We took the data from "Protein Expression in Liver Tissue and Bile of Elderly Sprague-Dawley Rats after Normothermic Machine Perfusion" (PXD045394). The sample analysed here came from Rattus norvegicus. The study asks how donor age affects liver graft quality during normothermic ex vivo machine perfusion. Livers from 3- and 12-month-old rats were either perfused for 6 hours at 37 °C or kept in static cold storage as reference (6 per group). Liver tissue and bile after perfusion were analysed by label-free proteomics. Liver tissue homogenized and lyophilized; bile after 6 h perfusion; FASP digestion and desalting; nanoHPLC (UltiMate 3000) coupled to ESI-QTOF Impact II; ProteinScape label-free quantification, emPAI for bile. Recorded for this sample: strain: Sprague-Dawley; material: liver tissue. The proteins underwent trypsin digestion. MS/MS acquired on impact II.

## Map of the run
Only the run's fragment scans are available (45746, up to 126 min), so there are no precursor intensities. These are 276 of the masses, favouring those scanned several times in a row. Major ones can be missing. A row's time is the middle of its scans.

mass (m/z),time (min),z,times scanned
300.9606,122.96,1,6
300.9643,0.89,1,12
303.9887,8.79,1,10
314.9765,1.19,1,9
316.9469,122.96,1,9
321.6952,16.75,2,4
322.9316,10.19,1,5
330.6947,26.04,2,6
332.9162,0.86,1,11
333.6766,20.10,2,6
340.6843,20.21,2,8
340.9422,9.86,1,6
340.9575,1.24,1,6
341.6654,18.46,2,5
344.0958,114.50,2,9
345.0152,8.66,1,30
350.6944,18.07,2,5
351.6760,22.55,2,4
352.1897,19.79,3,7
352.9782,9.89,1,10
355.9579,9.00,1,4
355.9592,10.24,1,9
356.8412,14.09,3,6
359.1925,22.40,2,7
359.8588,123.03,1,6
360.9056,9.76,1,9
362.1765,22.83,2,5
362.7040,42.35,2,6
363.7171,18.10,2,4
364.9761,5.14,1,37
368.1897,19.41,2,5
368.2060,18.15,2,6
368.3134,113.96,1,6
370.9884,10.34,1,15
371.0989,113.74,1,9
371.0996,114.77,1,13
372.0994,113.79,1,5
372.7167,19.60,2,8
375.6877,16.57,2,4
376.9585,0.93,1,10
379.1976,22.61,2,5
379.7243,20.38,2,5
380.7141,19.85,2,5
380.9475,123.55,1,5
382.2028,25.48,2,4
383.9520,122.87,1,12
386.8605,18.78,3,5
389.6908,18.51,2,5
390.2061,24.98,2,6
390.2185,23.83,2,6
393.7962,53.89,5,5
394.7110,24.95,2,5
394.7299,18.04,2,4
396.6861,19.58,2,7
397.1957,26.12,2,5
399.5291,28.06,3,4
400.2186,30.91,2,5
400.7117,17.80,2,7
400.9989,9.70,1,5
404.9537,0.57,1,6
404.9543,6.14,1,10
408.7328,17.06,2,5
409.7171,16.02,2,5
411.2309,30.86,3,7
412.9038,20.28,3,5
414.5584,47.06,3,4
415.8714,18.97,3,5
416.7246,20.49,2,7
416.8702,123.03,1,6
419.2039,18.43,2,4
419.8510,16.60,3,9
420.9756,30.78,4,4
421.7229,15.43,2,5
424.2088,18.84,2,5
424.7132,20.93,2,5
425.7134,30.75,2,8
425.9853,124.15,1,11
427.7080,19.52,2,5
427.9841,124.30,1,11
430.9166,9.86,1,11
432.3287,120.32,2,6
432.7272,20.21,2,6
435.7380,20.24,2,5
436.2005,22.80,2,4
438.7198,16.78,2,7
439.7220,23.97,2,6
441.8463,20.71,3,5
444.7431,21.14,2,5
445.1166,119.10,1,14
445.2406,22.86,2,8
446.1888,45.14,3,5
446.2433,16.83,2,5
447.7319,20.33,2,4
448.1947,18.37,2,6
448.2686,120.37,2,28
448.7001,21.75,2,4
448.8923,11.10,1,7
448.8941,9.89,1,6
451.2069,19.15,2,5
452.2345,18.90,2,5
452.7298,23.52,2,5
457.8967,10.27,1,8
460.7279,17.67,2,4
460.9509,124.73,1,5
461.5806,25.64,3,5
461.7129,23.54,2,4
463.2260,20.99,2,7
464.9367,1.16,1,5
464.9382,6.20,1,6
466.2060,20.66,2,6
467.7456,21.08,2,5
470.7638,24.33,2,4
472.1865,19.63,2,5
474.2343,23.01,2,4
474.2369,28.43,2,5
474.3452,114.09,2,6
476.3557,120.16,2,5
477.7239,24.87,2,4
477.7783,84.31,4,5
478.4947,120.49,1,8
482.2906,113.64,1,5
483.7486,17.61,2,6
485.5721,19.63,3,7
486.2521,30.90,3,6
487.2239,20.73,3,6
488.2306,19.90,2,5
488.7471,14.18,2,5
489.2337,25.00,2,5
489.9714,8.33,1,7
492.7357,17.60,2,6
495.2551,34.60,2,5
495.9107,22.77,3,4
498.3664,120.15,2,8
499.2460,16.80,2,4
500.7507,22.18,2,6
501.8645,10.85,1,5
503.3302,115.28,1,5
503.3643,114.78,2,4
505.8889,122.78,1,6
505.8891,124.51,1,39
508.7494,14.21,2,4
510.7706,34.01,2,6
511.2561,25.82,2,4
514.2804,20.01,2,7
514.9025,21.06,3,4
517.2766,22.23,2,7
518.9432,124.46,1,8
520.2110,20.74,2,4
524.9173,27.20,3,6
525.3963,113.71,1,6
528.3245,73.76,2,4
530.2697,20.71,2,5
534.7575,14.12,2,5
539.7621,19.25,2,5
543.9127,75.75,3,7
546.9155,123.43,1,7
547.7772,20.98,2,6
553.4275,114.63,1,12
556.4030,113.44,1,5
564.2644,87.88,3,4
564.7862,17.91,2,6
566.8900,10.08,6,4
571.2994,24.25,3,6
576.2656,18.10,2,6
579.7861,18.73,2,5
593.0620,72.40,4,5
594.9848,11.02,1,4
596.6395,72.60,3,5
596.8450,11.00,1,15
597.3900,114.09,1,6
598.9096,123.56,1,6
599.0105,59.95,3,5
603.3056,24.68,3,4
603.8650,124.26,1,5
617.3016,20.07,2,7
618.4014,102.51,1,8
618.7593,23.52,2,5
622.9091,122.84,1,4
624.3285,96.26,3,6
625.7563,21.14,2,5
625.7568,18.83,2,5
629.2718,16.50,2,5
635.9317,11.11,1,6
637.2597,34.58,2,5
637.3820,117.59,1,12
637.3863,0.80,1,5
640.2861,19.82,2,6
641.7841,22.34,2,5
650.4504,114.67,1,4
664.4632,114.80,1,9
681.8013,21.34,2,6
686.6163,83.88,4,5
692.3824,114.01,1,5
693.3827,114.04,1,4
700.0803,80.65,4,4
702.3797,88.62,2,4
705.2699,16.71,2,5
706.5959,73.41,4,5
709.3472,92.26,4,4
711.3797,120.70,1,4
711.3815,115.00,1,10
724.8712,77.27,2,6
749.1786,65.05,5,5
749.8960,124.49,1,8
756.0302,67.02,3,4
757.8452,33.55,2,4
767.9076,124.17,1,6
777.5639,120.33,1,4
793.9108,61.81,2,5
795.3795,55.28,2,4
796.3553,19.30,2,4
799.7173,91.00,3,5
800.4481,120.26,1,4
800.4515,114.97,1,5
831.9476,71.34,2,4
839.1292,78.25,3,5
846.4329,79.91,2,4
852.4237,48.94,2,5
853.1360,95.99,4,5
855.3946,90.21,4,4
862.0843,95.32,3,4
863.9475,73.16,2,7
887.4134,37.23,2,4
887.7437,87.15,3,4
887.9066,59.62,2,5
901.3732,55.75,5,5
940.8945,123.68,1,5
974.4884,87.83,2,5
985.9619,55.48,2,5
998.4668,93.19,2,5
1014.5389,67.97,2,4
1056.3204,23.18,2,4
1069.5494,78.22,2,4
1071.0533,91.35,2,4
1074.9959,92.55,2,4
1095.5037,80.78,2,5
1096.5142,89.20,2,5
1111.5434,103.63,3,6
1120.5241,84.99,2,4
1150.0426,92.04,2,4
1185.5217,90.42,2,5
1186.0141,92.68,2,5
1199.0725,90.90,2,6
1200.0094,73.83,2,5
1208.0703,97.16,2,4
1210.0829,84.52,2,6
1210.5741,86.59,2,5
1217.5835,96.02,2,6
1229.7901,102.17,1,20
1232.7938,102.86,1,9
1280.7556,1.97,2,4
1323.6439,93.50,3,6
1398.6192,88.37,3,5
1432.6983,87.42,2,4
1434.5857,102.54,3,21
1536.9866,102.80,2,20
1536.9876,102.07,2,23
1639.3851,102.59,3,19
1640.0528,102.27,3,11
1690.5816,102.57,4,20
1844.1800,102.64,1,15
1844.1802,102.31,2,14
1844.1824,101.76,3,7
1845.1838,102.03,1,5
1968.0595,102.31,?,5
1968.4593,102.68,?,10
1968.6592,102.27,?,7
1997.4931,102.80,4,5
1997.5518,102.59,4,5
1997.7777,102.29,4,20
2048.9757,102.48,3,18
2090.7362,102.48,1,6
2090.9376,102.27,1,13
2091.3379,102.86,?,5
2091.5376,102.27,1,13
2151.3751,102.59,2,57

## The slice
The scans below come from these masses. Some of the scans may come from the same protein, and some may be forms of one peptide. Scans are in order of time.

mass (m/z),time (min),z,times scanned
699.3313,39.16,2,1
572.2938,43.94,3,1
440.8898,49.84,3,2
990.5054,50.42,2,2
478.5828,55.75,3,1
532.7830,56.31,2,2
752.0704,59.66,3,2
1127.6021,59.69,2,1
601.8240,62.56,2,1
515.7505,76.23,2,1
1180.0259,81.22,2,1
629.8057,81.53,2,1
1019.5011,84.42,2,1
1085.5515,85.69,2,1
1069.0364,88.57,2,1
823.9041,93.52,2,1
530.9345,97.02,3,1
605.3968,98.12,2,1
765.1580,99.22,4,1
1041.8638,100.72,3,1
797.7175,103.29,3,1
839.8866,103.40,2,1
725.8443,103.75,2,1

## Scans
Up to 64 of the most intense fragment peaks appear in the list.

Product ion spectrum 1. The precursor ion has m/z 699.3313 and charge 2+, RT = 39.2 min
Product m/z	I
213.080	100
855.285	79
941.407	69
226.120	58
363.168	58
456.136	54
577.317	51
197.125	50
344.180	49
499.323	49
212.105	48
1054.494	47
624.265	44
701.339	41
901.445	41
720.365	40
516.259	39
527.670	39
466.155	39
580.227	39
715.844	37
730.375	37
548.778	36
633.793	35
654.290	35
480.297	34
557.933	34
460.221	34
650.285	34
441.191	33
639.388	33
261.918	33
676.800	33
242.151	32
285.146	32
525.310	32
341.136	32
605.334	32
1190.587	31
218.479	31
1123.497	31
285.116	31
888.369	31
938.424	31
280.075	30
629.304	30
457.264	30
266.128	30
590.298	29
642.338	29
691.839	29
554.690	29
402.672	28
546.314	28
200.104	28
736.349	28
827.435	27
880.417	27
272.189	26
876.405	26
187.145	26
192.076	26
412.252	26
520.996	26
Peptide: no peptide assigned

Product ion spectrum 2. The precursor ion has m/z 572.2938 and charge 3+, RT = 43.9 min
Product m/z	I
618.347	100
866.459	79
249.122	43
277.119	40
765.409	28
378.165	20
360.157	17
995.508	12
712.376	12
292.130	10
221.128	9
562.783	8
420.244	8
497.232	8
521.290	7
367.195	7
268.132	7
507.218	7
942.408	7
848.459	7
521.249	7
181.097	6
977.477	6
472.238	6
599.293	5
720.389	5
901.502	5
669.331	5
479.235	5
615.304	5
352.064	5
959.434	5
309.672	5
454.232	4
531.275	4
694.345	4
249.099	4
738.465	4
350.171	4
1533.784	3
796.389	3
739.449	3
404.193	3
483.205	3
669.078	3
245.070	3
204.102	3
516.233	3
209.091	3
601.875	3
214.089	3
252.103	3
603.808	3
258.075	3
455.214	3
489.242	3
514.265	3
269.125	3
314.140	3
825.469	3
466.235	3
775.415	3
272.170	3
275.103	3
Peptide: YQSLAYNHVLEIHK
Estimated probability: 60%
Peak annotations: 275.10 = b2-NH3; 292.13 = b2; 603.81 = y10-NH3^2; 712.38 = y12^2; 738.47 = y6; 959.43 = b8-H2O
Probable second peptide in the scan: FETFPTSVSK (2+), giving 277.12 = b2; 378.17 = b3; 420.24 = y4; 521.29 = y5; 618.35 = y6; 765.41 = y7; 866.46 = y8; 995.51 = y9

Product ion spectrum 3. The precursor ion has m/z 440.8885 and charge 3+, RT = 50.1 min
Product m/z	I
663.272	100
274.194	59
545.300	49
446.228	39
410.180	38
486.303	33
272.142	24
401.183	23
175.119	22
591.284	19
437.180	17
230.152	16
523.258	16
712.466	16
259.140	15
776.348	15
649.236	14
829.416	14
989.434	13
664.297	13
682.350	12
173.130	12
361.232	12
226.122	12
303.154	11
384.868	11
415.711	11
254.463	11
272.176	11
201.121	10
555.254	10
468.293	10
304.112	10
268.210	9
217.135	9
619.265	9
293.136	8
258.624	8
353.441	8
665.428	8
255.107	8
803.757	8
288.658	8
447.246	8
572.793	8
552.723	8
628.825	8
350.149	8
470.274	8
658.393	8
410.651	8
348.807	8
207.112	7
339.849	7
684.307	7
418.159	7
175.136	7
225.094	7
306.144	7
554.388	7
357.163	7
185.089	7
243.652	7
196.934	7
Peptide: RDEFDIVGDVR
Estimated probability: 99%
Peak annotations: 175.12 = y1; 255.11 = b2-NH3; 401.18 = b3; 446.23 = y4; 545.30 = y5; 658.39 = y6; 663.27 = b5; 776.35 = b6

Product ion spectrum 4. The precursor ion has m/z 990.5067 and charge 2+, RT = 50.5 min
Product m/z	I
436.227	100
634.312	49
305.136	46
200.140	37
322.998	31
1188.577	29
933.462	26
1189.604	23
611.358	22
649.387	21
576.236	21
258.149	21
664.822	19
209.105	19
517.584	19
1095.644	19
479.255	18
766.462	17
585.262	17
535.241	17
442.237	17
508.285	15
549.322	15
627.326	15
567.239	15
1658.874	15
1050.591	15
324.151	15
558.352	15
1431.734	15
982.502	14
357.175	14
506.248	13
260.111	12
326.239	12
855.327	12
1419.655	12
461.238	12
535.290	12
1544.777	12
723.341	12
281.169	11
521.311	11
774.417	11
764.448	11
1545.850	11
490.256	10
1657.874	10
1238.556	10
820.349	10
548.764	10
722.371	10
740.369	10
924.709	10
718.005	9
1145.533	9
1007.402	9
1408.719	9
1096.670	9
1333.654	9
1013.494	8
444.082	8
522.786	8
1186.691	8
Peptide: HANLLVGSPSALADQTTER
Estimated probability: 90%
Peak annotations: 209.11 = b2; 305.14 = b3-H2O; 436.23 = b4; 506.25 = y4; 549.32 = b5; 634.31 = y5; 774.42 = b8-H2O; 933.46 = y8; 1188.58 = y11; 1431.73 = y14; 1544.78 = y15; 1657.87 = y16; 1658.87 = b17-H2O

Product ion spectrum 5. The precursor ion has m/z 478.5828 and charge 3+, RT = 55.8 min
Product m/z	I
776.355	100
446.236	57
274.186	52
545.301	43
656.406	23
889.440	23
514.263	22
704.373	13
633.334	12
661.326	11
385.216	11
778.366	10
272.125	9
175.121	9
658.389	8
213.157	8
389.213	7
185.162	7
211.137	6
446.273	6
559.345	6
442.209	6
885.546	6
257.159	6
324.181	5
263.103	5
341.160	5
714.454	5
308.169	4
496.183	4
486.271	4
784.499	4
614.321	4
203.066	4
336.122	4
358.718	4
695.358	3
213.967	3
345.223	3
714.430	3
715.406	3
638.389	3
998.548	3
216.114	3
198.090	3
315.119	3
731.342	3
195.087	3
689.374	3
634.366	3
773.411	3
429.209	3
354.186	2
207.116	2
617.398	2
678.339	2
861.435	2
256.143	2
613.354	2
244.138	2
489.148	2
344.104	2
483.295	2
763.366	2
Relative to scan 3, this peptide measures about 113.08 Da heavier. Shared peaks include that scan's y1, y4, y5 and y6. Shifted by that mass: that scan's b3 to 514.26 (b4 here), b5 to 776.36 (b6 here), b6 to 889.44 (b7 here).
Peptide: LRDEFDIVGDVR
Estimated probability: 99%
Peak annotations: 175.12 = y1; 213.16 = int(IV); 257.16 = y2-NH3; 263.10 = int(FD); 272.13 = int(VGD); 274.19 = y2; 385.22 = b3; 389.21 = y3; 429.21 = y4-NH3; 446.24 = y4; 514.26 = b4; 545.30 = y5; 633.33 = a5; 658.39 = y6; 661.33 = b5; 773.41 = y7; 776.36 = b6; 889.44 = b7

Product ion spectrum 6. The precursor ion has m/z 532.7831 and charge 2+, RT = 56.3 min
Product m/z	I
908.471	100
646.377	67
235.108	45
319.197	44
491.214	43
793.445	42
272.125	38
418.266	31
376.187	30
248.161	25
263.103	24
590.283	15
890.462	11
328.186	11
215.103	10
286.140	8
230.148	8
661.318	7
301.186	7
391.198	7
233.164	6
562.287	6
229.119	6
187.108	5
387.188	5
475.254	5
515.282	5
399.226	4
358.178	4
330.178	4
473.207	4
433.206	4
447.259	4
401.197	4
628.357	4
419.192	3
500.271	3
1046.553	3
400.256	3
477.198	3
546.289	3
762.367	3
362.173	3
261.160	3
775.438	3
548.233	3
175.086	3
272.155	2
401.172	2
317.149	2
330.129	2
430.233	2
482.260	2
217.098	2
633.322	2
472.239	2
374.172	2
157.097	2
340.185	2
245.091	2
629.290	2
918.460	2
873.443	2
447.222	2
Peptide: unknown

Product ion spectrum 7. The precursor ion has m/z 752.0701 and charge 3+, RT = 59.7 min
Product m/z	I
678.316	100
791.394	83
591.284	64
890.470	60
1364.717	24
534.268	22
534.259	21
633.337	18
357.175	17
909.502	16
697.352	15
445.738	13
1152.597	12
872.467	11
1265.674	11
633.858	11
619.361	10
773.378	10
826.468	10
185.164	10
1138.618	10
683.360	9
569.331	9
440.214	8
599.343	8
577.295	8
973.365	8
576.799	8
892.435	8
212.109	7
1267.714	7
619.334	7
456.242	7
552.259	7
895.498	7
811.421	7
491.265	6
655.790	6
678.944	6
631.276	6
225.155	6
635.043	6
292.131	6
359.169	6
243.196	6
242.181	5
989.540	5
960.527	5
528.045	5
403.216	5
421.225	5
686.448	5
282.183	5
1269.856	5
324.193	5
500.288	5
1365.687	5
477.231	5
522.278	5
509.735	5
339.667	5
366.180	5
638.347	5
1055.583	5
Peptide: VQEVLKEPDGGLVVLSGGGTSGR
Estimated probability: 99%
Peak annotations: 339.67 = y8^2; 357.18 = b3; 440.21 = int(PDGGL); 445.74 = y10^2; 456.24 = b4; 534.26 = y6; 569.33 = b5; 576.80 = b11^2; 577.30 = b11^2 isotope; 591.28 = y7; 633.34 = b12^2; 678.32 = y8; 773.38 = y9-H2O; 791.39 = y9; 826.47 = b7; 872.47 = y10-H2O; 890.47 = y10; 909.50 = b19-NH3^2; 989.54 = y11; 1152.60 = b11; 1265.67 = b12; 1364.72 = b13

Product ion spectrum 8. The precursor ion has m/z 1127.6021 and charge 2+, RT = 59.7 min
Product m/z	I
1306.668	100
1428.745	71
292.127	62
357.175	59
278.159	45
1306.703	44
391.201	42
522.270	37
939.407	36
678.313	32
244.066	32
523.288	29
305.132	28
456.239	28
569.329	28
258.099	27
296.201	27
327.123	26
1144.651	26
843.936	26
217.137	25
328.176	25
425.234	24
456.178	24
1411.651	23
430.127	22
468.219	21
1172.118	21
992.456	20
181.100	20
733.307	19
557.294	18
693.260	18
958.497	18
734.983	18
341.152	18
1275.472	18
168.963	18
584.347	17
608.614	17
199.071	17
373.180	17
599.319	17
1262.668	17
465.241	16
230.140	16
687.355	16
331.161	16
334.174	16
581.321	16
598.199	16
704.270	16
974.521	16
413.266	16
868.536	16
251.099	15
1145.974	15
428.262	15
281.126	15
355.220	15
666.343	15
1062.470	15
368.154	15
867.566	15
Same neutral mass as scan 7, at another charge and at about the same time. The peaks in common include scan 7's b3, b4, b5 and y8.
Peptide: VQEVLKEPDGGLVVLSGGGTSGR
Estimated probability: 90%
Peak annotations: 357.18 = b3; 456.24 = b4; 569.33 = b5; 666.34 = y15^2; 678.31 = y8; 1428.75 = y16

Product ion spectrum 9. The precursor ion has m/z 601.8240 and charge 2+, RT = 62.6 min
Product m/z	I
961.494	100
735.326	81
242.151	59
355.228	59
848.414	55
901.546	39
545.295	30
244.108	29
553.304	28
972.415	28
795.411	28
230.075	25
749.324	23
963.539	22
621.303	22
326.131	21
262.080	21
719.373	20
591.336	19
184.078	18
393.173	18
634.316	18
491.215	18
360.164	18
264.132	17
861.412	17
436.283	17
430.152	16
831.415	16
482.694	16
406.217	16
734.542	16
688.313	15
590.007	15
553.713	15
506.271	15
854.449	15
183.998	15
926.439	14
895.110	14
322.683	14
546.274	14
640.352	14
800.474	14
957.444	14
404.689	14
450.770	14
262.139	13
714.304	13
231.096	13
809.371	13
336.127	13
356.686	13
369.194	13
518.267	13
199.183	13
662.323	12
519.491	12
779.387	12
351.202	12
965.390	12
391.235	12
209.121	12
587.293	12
Peptide: QLLQEAEIMK
Estimated probability: 80%
Peak annotations: 242.15 = b2; 355.23 = b3; 391.24 = y3; 848.41 = y7; 961.49 = y8

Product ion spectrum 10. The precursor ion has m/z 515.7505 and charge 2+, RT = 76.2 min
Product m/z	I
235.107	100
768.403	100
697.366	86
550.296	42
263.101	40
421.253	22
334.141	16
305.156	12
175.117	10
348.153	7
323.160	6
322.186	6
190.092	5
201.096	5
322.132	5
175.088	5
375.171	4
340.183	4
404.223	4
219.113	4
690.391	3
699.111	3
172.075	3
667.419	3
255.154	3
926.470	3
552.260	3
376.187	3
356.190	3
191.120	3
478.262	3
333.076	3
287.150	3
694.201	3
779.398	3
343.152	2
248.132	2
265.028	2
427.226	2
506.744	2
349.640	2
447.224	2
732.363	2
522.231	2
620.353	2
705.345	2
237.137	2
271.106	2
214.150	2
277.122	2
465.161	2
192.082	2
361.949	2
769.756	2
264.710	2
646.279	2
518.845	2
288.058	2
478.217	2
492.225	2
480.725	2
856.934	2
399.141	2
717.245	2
Peptide: DFAFEVFR
Estimated probability: 99%
Peak annotations: 175.12 = y1; 219.11 = int(FA); 235.11 = a2; 263.10 = b2; 305.16 = y2-NH3; 322.19 = y2; 334.14 = b3; 340.18 = y5-H2O^2; 348.15 = int(AFE); 376.19 = y6-NH3^2; 404.22 = y3-NH3; 421.25 = y3; 447.22 = int(AFEV); 506.74 = prec-H2O^2; 550.30 = y4; 697.37 = y5; 768.40 = y6

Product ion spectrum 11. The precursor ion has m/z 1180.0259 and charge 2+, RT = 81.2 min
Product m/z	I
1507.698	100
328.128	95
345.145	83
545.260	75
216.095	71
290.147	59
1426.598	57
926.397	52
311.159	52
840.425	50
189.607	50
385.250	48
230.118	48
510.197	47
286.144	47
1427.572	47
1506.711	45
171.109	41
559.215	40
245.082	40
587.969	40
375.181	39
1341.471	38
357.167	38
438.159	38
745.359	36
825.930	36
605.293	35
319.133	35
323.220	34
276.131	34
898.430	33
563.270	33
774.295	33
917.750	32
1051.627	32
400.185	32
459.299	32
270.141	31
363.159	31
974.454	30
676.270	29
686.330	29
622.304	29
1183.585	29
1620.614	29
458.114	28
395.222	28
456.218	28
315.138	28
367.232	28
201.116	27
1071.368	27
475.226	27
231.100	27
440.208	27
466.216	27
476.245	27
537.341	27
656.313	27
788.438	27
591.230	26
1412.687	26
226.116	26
Peptide: NTEISFQLGEEFEETSIDDR
Estimated probability: 90%
Peak annotations: 216.10 = b2; 290.15 = y2; 345.15 = b3; 440.21 = b4-H2O; 545.26 = b5; 605.29 = y5; 1426.60 = y12

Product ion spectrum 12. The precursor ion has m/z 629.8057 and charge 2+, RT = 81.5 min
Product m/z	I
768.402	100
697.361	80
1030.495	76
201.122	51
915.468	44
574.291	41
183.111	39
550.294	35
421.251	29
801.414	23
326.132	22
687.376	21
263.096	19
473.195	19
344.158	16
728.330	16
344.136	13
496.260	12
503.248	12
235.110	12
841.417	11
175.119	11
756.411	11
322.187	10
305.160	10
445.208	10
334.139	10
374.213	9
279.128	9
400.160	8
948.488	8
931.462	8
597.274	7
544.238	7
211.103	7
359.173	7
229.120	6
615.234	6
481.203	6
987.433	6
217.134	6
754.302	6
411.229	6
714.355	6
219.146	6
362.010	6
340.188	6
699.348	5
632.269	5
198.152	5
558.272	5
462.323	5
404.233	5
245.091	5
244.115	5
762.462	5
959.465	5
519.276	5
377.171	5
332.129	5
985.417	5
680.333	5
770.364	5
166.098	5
Relative to scan 10, this peptide measures about 228.11 Da heavier. Shared peaks include scan 10's y1, y2, y3, y4, y5 and y6.
Peptide: EVDFAFEVFR
Estimated probability: 99%
Peak annotations: 175.12 = y1; 201.12 = a2; 229.12 = b2; 305.16 = y2-NH3; 322.19 = y2; 326.13 = b3-H2O; 334.14 = int(DFA); 404.23 = y3-NH3; 421.25 = y3; 473.20 = b4-H2O; 481.20 = int(DFAF); 544.24 = b5-H2O; 550.29 = y4; 680.33 = y5-NH3; 697.36 = y5; 768.40 = y6; 915.47 = y7; 1030.50 = y8

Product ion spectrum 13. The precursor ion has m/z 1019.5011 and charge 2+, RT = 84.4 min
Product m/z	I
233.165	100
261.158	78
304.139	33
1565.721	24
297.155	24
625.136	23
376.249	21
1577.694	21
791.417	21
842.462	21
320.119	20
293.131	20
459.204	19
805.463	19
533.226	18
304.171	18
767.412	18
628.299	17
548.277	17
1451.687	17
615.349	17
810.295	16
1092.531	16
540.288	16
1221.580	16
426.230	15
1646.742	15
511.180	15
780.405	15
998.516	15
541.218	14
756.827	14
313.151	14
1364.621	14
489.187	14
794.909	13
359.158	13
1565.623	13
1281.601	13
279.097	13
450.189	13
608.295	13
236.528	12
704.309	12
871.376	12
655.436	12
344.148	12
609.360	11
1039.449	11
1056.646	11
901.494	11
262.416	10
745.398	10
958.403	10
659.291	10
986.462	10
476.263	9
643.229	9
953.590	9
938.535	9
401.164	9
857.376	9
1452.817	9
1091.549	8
Peptide: IFLVNSGSEANDLAMVMAR
Estimated probability: 75%
Peak annotations: 233.17 = a2; 261.16 = b2; 476.26 = y4; 791.42 = y7; 1091.55 = y10; 1364.62 = y13; 1451.69 = y14; 1565.72 = y15; 1646.74 = y16-H2O

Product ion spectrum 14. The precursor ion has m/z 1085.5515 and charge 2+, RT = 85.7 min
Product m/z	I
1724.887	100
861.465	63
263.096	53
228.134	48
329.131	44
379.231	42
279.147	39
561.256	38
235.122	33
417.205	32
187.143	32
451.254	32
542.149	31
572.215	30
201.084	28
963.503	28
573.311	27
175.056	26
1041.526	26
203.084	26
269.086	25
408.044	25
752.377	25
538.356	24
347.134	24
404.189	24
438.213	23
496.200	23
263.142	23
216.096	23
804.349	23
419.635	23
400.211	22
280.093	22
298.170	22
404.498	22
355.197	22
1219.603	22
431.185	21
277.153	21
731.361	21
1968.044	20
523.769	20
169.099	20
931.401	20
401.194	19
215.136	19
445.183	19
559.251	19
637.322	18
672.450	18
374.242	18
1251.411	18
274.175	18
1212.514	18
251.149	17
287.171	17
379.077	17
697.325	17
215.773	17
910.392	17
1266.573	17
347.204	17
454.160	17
Peptide: MAGSVPPALQLEDLTTLEER
Estimated probability: 60%
Peak annotations: 203.08 = b2; 329.13 = b4-H2O; 347.13 = b4; 731.36 = y6-NH3; 861.47 = y7; 1724.89 = y15; 1968.04 = y18

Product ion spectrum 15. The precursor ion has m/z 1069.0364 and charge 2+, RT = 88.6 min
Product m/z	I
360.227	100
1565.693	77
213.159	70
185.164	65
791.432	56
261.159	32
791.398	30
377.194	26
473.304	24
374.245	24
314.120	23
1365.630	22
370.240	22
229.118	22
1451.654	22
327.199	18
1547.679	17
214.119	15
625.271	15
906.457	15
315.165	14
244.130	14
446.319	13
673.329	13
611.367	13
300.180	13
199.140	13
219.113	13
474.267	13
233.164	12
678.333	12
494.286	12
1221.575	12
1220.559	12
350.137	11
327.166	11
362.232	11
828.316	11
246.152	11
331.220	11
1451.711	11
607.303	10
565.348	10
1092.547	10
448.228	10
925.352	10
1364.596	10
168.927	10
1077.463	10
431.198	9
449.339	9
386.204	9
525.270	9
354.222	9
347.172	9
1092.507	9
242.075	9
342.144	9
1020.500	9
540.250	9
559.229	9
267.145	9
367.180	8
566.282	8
Peptide: VIFLVNSGSEANDLAMVMAR
Estimated probability: 99%
Peak annotations: 185.16 = a2; 213.16 = b2; 214.12 = int(VN); 229.12 = int(DL); 233.16 = int(IF-CO); 246.15 = y2; 261.16 = int(IF); 327.20 = int(LVN); 360.23 = b3; 374.25 = int(IFL); 377.19 = y3; 473.30 = b4; 474.27 = int(FLVN); 607.30 = y5; 678.33 = y6; 791.43 = y7; 906.46 = y8; 1020.50 = y9; 1220.56 = y11; 1364.60 = y13; 1451.65 = y14; 1547.68 = y15-H2O; 1565.69 = y15

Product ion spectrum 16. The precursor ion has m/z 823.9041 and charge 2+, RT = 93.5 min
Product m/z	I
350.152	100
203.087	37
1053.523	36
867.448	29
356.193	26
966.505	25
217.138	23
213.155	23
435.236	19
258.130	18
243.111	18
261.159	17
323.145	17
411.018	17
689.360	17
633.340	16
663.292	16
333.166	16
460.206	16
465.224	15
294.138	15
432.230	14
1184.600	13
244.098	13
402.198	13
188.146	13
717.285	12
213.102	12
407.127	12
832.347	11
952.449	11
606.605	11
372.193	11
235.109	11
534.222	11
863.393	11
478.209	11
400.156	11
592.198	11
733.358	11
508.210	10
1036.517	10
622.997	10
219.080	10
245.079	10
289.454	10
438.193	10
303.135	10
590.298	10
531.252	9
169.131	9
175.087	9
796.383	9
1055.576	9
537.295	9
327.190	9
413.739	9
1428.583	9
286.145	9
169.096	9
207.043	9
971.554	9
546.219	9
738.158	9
Peptide: MAFLMSVSFNQLMK
Estimated probability: 99%
Peak annotations: 175.09 = a2; 203.09 = b2; 350.15 = b3; 356.19 = int(NQL); 633.34 = y5; 663.29 = b6-H2O; 867.45 = y7; 966.51 = y8; 1036.52 = y9-NH3; 1053.52 = y9; 1184.60 = y10

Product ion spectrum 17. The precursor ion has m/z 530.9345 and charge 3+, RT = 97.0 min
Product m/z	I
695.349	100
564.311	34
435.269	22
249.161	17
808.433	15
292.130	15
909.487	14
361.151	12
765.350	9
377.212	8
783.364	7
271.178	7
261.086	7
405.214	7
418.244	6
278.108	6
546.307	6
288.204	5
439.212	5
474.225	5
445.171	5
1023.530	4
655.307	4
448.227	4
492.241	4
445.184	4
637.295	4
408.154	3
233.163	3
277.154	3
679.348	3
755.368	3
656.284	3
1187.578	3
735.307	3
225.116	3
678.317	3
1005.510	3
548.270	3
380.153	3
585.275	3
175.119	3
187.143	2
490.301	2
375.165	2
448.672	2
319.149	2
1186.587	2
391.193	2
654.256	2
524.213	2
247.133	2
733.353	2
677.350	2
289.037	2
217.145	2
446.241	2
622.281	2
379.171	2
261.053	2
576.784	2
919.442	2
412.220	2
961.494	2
Peptide: GAYIYNTLMEFIR
Estimated probability: 99%
Peak annotations: 175.12 = y1; 249.16 = int(YI-CO); 271.18 = y2-NH3; 277.15 = int(YI); 288.20 = y2; 292.13 = b3; 405.21 = b4; 408.15 = int(MEF); 418.24 = y3-NH3; 435.27 = y3; 446.24 = y7-H2O^2; 492.24 = int(IYNT); 546.31 = y4-H2O; 564.31 = y4; 585.28 = y9-NH3^2; 677.35 = y5-H2O; 678.32 = y5-NH3; 695.35 = y5; 755.37 = a7; 765.35 = b7-H2O; 783.36 = b7; 808.43 = y6; 909.49 = y7; 1005.51 = y8-H2O; 1023.53 = y8; 1186.59 = y9

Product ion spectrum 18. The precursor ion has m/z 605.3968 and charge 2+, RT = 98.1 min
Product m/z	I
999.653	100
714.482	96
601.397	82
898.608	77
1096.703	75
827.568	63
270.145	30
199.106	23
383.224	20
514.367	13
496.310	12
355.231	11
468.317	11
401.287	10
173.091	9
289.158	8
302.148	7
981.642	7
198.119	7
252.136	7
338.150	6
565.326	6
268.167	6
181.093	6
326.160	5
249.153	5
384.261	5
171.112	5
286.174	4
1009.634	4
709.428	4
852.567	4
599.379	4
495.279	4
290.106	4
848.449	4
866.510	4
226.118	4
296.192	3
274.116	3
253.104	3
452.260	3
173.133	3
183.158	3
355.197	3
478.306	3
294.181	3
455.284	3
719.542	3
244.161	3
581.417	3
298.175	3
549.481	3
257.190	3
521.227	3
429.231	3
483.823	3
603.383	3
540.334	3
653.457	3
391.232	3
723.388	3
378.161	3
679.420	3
Peptide: IPTALLSLLLR
Estimated probability: 99%
Peak annotations: 171.11 = int(PT-CO); 173.09 = int(TA); 199.11 = int(PT); 268.17 = int(TAL-H2O); 270.15 = int(PTA); 286.17 = int(TAL); 294.18 = b3-H2O; 355.23 = a4; 383.22 = b4; 384.26 = y3-NH3; 401.29 = y3; 468.32 = a5; 478.31 = b5-H2O; 496.31 = b5; 514.37 = y4; 540.33 = y10-NH3^2; 601.40 = y5; 714.48 = y6; 827.57 = y7; 898.61 = y8; 981.64 = y9-H2O; 999.65 = y9; 1096.70 = y10

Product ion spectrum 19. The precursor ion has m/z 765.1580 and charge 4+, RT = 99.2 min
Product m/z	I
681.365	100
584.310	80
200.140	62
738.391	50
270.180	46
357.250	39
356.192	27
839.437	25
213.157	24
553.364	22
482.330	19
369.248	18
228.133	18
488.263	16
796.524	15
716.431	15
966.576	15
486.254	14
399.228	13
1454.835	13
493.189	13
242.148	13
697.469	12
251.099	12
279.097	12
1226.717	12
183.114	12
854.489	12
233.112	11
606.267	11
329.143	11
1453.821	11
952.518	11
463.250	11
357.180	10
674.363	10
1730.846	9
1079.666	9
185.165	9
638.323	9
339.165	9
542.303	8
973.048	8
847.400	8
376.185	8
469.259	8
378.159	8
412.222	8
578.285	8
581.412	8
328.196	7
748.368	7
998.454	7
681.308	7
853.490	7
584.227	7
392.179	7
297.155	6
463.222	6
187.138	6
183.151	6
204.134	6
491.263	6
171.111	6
Peptide: VIGVLVADLSLTDMHVVDVELTGPPGPTGR
Estimated probability: 90%
Peak annotations: 185.17 = a2; 213.16 = b2; 270.18 = b3; 369.25 = b4; 469.26 = y5-H2O; 482.33 = b5; 584.31 = y6; 681.37 = y7; 738.39 = y8; 839.44 = y9; 952.52 = y10

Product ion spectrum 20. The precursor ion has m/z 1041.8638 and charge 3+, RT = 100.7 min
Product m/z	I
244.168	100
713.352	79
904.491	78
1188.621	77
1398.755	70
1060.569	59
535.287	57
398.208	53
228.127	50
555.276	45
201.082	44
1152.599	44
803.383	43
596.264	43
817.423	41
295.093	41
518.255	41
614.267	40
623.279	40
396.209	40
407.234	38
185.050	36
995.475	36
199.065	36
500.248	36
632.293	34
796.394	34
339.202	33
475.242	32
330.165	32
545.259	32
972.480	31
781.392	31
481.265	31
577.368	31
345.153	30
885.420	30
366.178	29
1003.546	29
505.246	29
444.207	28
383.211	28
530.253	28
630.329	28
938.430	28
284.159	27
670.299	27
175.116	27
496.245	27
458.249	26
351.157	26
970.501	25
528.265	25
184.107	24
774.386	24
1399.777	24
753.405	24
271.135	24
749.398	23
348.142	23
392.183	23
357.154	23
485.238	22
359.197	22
Peptide: DTLNTSVATSIAGFFAEPIQGVNGVVQYPK
Estimated probability: 90%
Peak annotations: 244.17 = y2; 330.17 = b3; 339.20 = int(PIQ); 366.18 = int(FFA); 407.23 = y3; 444.21 = b4; 518.26 = y4-NH3; 535.29 = y4; 545.26 = b5; 614.27 = b6-H2O; 632.29 = b6; 713.35 = b7-H2O; 885.42 = b9-H2O; 904.49 = y8; 972.48 = b10-H2O; 1003.55 = y9; 1060.57 = y10; 1152.60 = y22-H2O^2; 1188.62 = y11; 1398.76 = y13

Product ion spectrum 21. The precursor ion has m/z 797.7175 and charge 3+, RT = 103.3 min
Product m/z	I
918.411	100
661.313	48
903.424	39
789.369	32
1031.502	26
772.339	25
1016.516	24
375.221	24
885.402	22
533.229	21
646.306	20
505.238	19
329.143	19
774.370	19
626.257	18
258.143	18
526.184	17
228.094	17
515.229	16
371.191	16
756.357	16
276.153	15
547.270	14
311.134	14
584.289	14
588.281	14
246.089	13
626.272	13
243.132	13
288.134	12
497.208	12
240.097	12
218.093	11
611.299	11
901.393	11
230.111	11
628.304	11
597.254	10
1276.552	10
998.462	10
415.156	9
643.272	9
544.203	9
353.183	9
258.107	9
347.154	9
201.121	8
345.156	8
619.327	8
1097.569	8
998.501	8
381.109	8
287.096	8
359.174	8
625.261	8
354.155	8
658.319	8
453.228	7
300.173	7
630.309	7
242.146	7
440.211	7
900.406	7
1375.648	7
Peptide: SGTTWIQEIVNMIEQNGDVEK
Estimated probability: 99%
Peak annotations: 218.09 = int(NM-CO); 228.09 = b3-H2O; 230.11 = int(QE-CO); 240.10 = int(QE-H2O); 242.15 = int(IQ); 243.13 = int(EI); 246.09 = int(NM); 258.11 = int(QE); 258.14 = y2-H2O; 276.15 = y2; 287.10 = int(NGD); 288.13 = int(TW); 329.14 = b4-H2O; 345.16 = int(VNM); 347.15 = b4; 353.18 = int(IQE-H2O); 359.17 = int(NMI); 371.19 = int(IQE); 375.22 = y3; 415.16 = int(QNGD); 505.24 = a5; 515.23 = b5-H2O; 533.23 = b5; 547.27 = y5; 628.30 = b6-H2O; 646.31 = b6; 661.31 = y6; 756.36 = b7-H2O; 772.34 = y7-NH3; 774.37 = b7; 789.37 = y7; 885.40 = b8-H2O; 900.41 = y8-H2O; 901.39 = y8-NH3; 903.42 = b8; 918.41 = y8; 998.50 = b9-H2O; 1016.52 = b9; 1031.50 = y9; 1097.57 = b10-H2O; 1375.65 = y12

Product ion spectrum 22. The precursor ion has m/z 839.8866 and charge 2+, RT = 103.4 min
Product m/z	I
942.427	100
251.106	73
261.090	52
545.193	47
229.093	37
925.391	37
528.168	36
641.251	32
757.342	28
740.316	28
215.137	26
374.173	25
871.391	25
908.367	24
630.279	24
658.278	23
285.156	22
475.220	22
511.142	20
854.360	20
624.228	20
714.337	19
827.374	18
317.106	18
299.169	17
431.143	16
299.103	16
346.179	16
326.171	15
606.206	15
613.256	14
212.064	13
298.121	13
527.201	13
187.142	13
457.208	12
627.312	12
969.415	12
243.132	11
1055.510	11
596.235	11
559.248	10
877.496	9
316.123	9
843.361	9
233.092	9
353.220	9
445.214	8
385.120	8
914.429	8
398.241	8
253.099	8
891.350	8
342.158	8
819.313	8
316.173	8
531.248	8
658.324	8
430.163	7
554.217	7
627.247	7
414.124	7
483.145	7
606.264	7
Peptide: NNSNDIVNAIMELTM
Estimated probability: 99%
Peak annotations: 212.06 = b2-NH3; 215.14 = int(LT); 229.09 = b2; 233.09 = y2-H2O; 243.13 = int(EL); 251.11 = y2; 261.09 = int(ME); 285.16 = int(VNA); 299.10 = b3-NH3; 299.17 = int(NAI); 316.12 = b3; 317.11 = int(SND); 346.18 = y3-H2O; 374.17 = int(IME); 398.24 = int(IVNA); 430.16 = b4; 445.21 = int(AIME); 475.22 = y4-H2O; 528.17 = b5-NH3; 545.19 = b5; 606.26 = y5-H2O; 630.28 = a6; 641.25 = b6-NH3; 658.28 = b6; 740.32 = b7-NH3; 757.34 = b7; 854.36 = b8-NH3; 871.39 = b8; 914.43 = a9; 925.39 = b9-NH3; 942.43 = b9; 1055.51 = b10

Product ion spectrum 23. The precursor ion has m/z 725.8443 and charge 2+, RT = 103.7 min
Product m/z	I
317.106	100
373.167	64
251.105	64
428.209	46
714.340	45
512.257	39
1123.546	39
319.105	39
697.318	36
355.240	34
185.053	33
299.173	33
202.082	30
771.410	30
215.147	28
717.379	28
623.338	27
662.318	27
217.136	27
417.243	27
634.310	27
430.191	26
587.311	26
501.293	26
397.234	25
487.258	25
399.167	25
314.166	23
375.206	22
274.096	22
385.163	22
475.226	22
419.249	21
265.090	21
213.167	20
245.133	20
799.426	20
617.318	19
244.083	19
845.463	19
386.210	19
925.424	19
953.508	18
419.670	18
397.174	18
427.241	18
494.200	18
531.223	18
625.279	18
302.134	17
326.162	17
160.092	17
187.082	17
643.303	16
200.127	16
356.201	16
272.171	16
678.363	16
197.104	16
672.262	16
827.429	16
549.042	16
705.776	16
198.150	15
Compared with scan 22, the neutral mass is about 228.08 Da lighter. Recurring here: scan 22's y2. Shifted by that mass: that scan's b4 to 202.08 (b2 here), b5 to 317.11 (b3 here), b6 to 430.19 (b4 here), b8 to 643.30 (b6 here), b9 to 714.34 (b7 here).
Peptide: SNDIVNAIMELTM
Estimated probability: 99%
Peak annotations: 185.05 = b2-NH3; 202.08 = b2; 251.11 = y2; 299.17 = int(NAI); 317.11 = b3; 430.19 = b4; 475.23 = y4-H2O; 487.26 = int(IMEL); 643.30 = b6; 697.32 = b7-NH3; 714.34 = b7; 799.43 = a8; 827.43 = b8

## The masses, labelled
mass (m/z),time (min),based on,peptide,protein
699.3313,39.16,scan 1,unknown,-
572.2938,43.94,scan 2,YQSLAYNHVLEIHK (uncertain),"Agxt2, if the peptide is right"
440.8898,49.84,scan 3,RDEFDIVGDVR,Agxt2
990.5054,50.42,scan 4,HANLLVGSPSALADQTTER,Aspdh
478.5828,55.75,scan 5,LRDEFDIVGDVR,Agxt2
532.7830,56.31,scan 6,unknown,-
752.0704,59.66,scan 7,VQEVLKEPDGGLVVLSGGGTSGR,Gckr
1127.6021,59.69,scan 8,VQEVLKEPDGGLVVLSGGGTSGR,Gckr
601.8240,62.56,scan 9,QLLQEAEIMK (uncertain),"Mia2, if the peptide is right"
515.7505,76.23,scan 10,DFAFEVFR,Agxt2
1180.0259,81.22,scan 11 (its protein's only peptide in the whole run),NTEISFQLGEEFEETSIDDR,Fabp7 (rests on one peptide)
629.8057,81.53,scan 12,EVDFAFEVFR,Agxt2
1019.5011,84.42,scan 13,IFLVNSGSEANDLAMVMAR (uncertain),"Agxt2, if the peptide is right"
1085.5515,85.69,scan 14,MAGSVPPALQLEDLTTLEER (uncertain),"Aspdh, if the peptide is right"
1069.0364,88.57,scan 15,VIFLVNSGSEANDLAMVMAR,Agxt2
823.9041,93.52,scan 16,MAFLMSVSFNQLMK,Gckr
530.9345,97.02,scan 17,GAYIYNTLMEFIR,Tars1
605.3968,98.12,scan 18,IPTALLSLLLR,Gckr
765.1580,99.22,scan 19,VIGVLVADLSLTDMHVVDVELTGPPGPTGR,a variant or close relative of Aspdh
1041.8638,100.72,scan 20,DTLNTSVATSIAGFFAEPIQGVNGVVQYPK,Agxt2
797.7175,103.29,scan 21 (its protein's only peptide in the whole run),SGTTWIQEIVNMIEQNGDVEK,Sult1c2a (rests on one peptide)
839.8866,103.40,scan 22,NNSNDIVNAIMELTM,Naca
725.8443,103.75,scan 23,SNDIVNAIMELTM,Naca

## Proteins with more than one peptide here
- Scans 3, 5, 10, 12, 15 and 20: 6 peptides of Alanine--glyoxylate aminotransferase 2, mitochondrial (Agxt2, Q64565). These scans cover residues 161-180, 269-298, 419-430 and 491-500 of its 512 residues. Scans 2 and 13 may belong here too.
- Scans 4 and 19: 2 peptides of Aspartate dehydrogenase domain-containing protein (Aspdh, Q5I0J9) or of its close relatives. Scan 14 may belong here too.
- Scans 7, 8, 16 and 18: 3 peptides of Glucokinase regulatory protein (Gckr, Q07071). These scans cover residues 90-126 and 571-581 of its 627 residues.
- Scans 22 and 23: 2 peptides of Nascent polypeptide associated complex subunit alpha (Naca, M0R9L0). These scans cover residues 2149-2163 of its 2163 residues.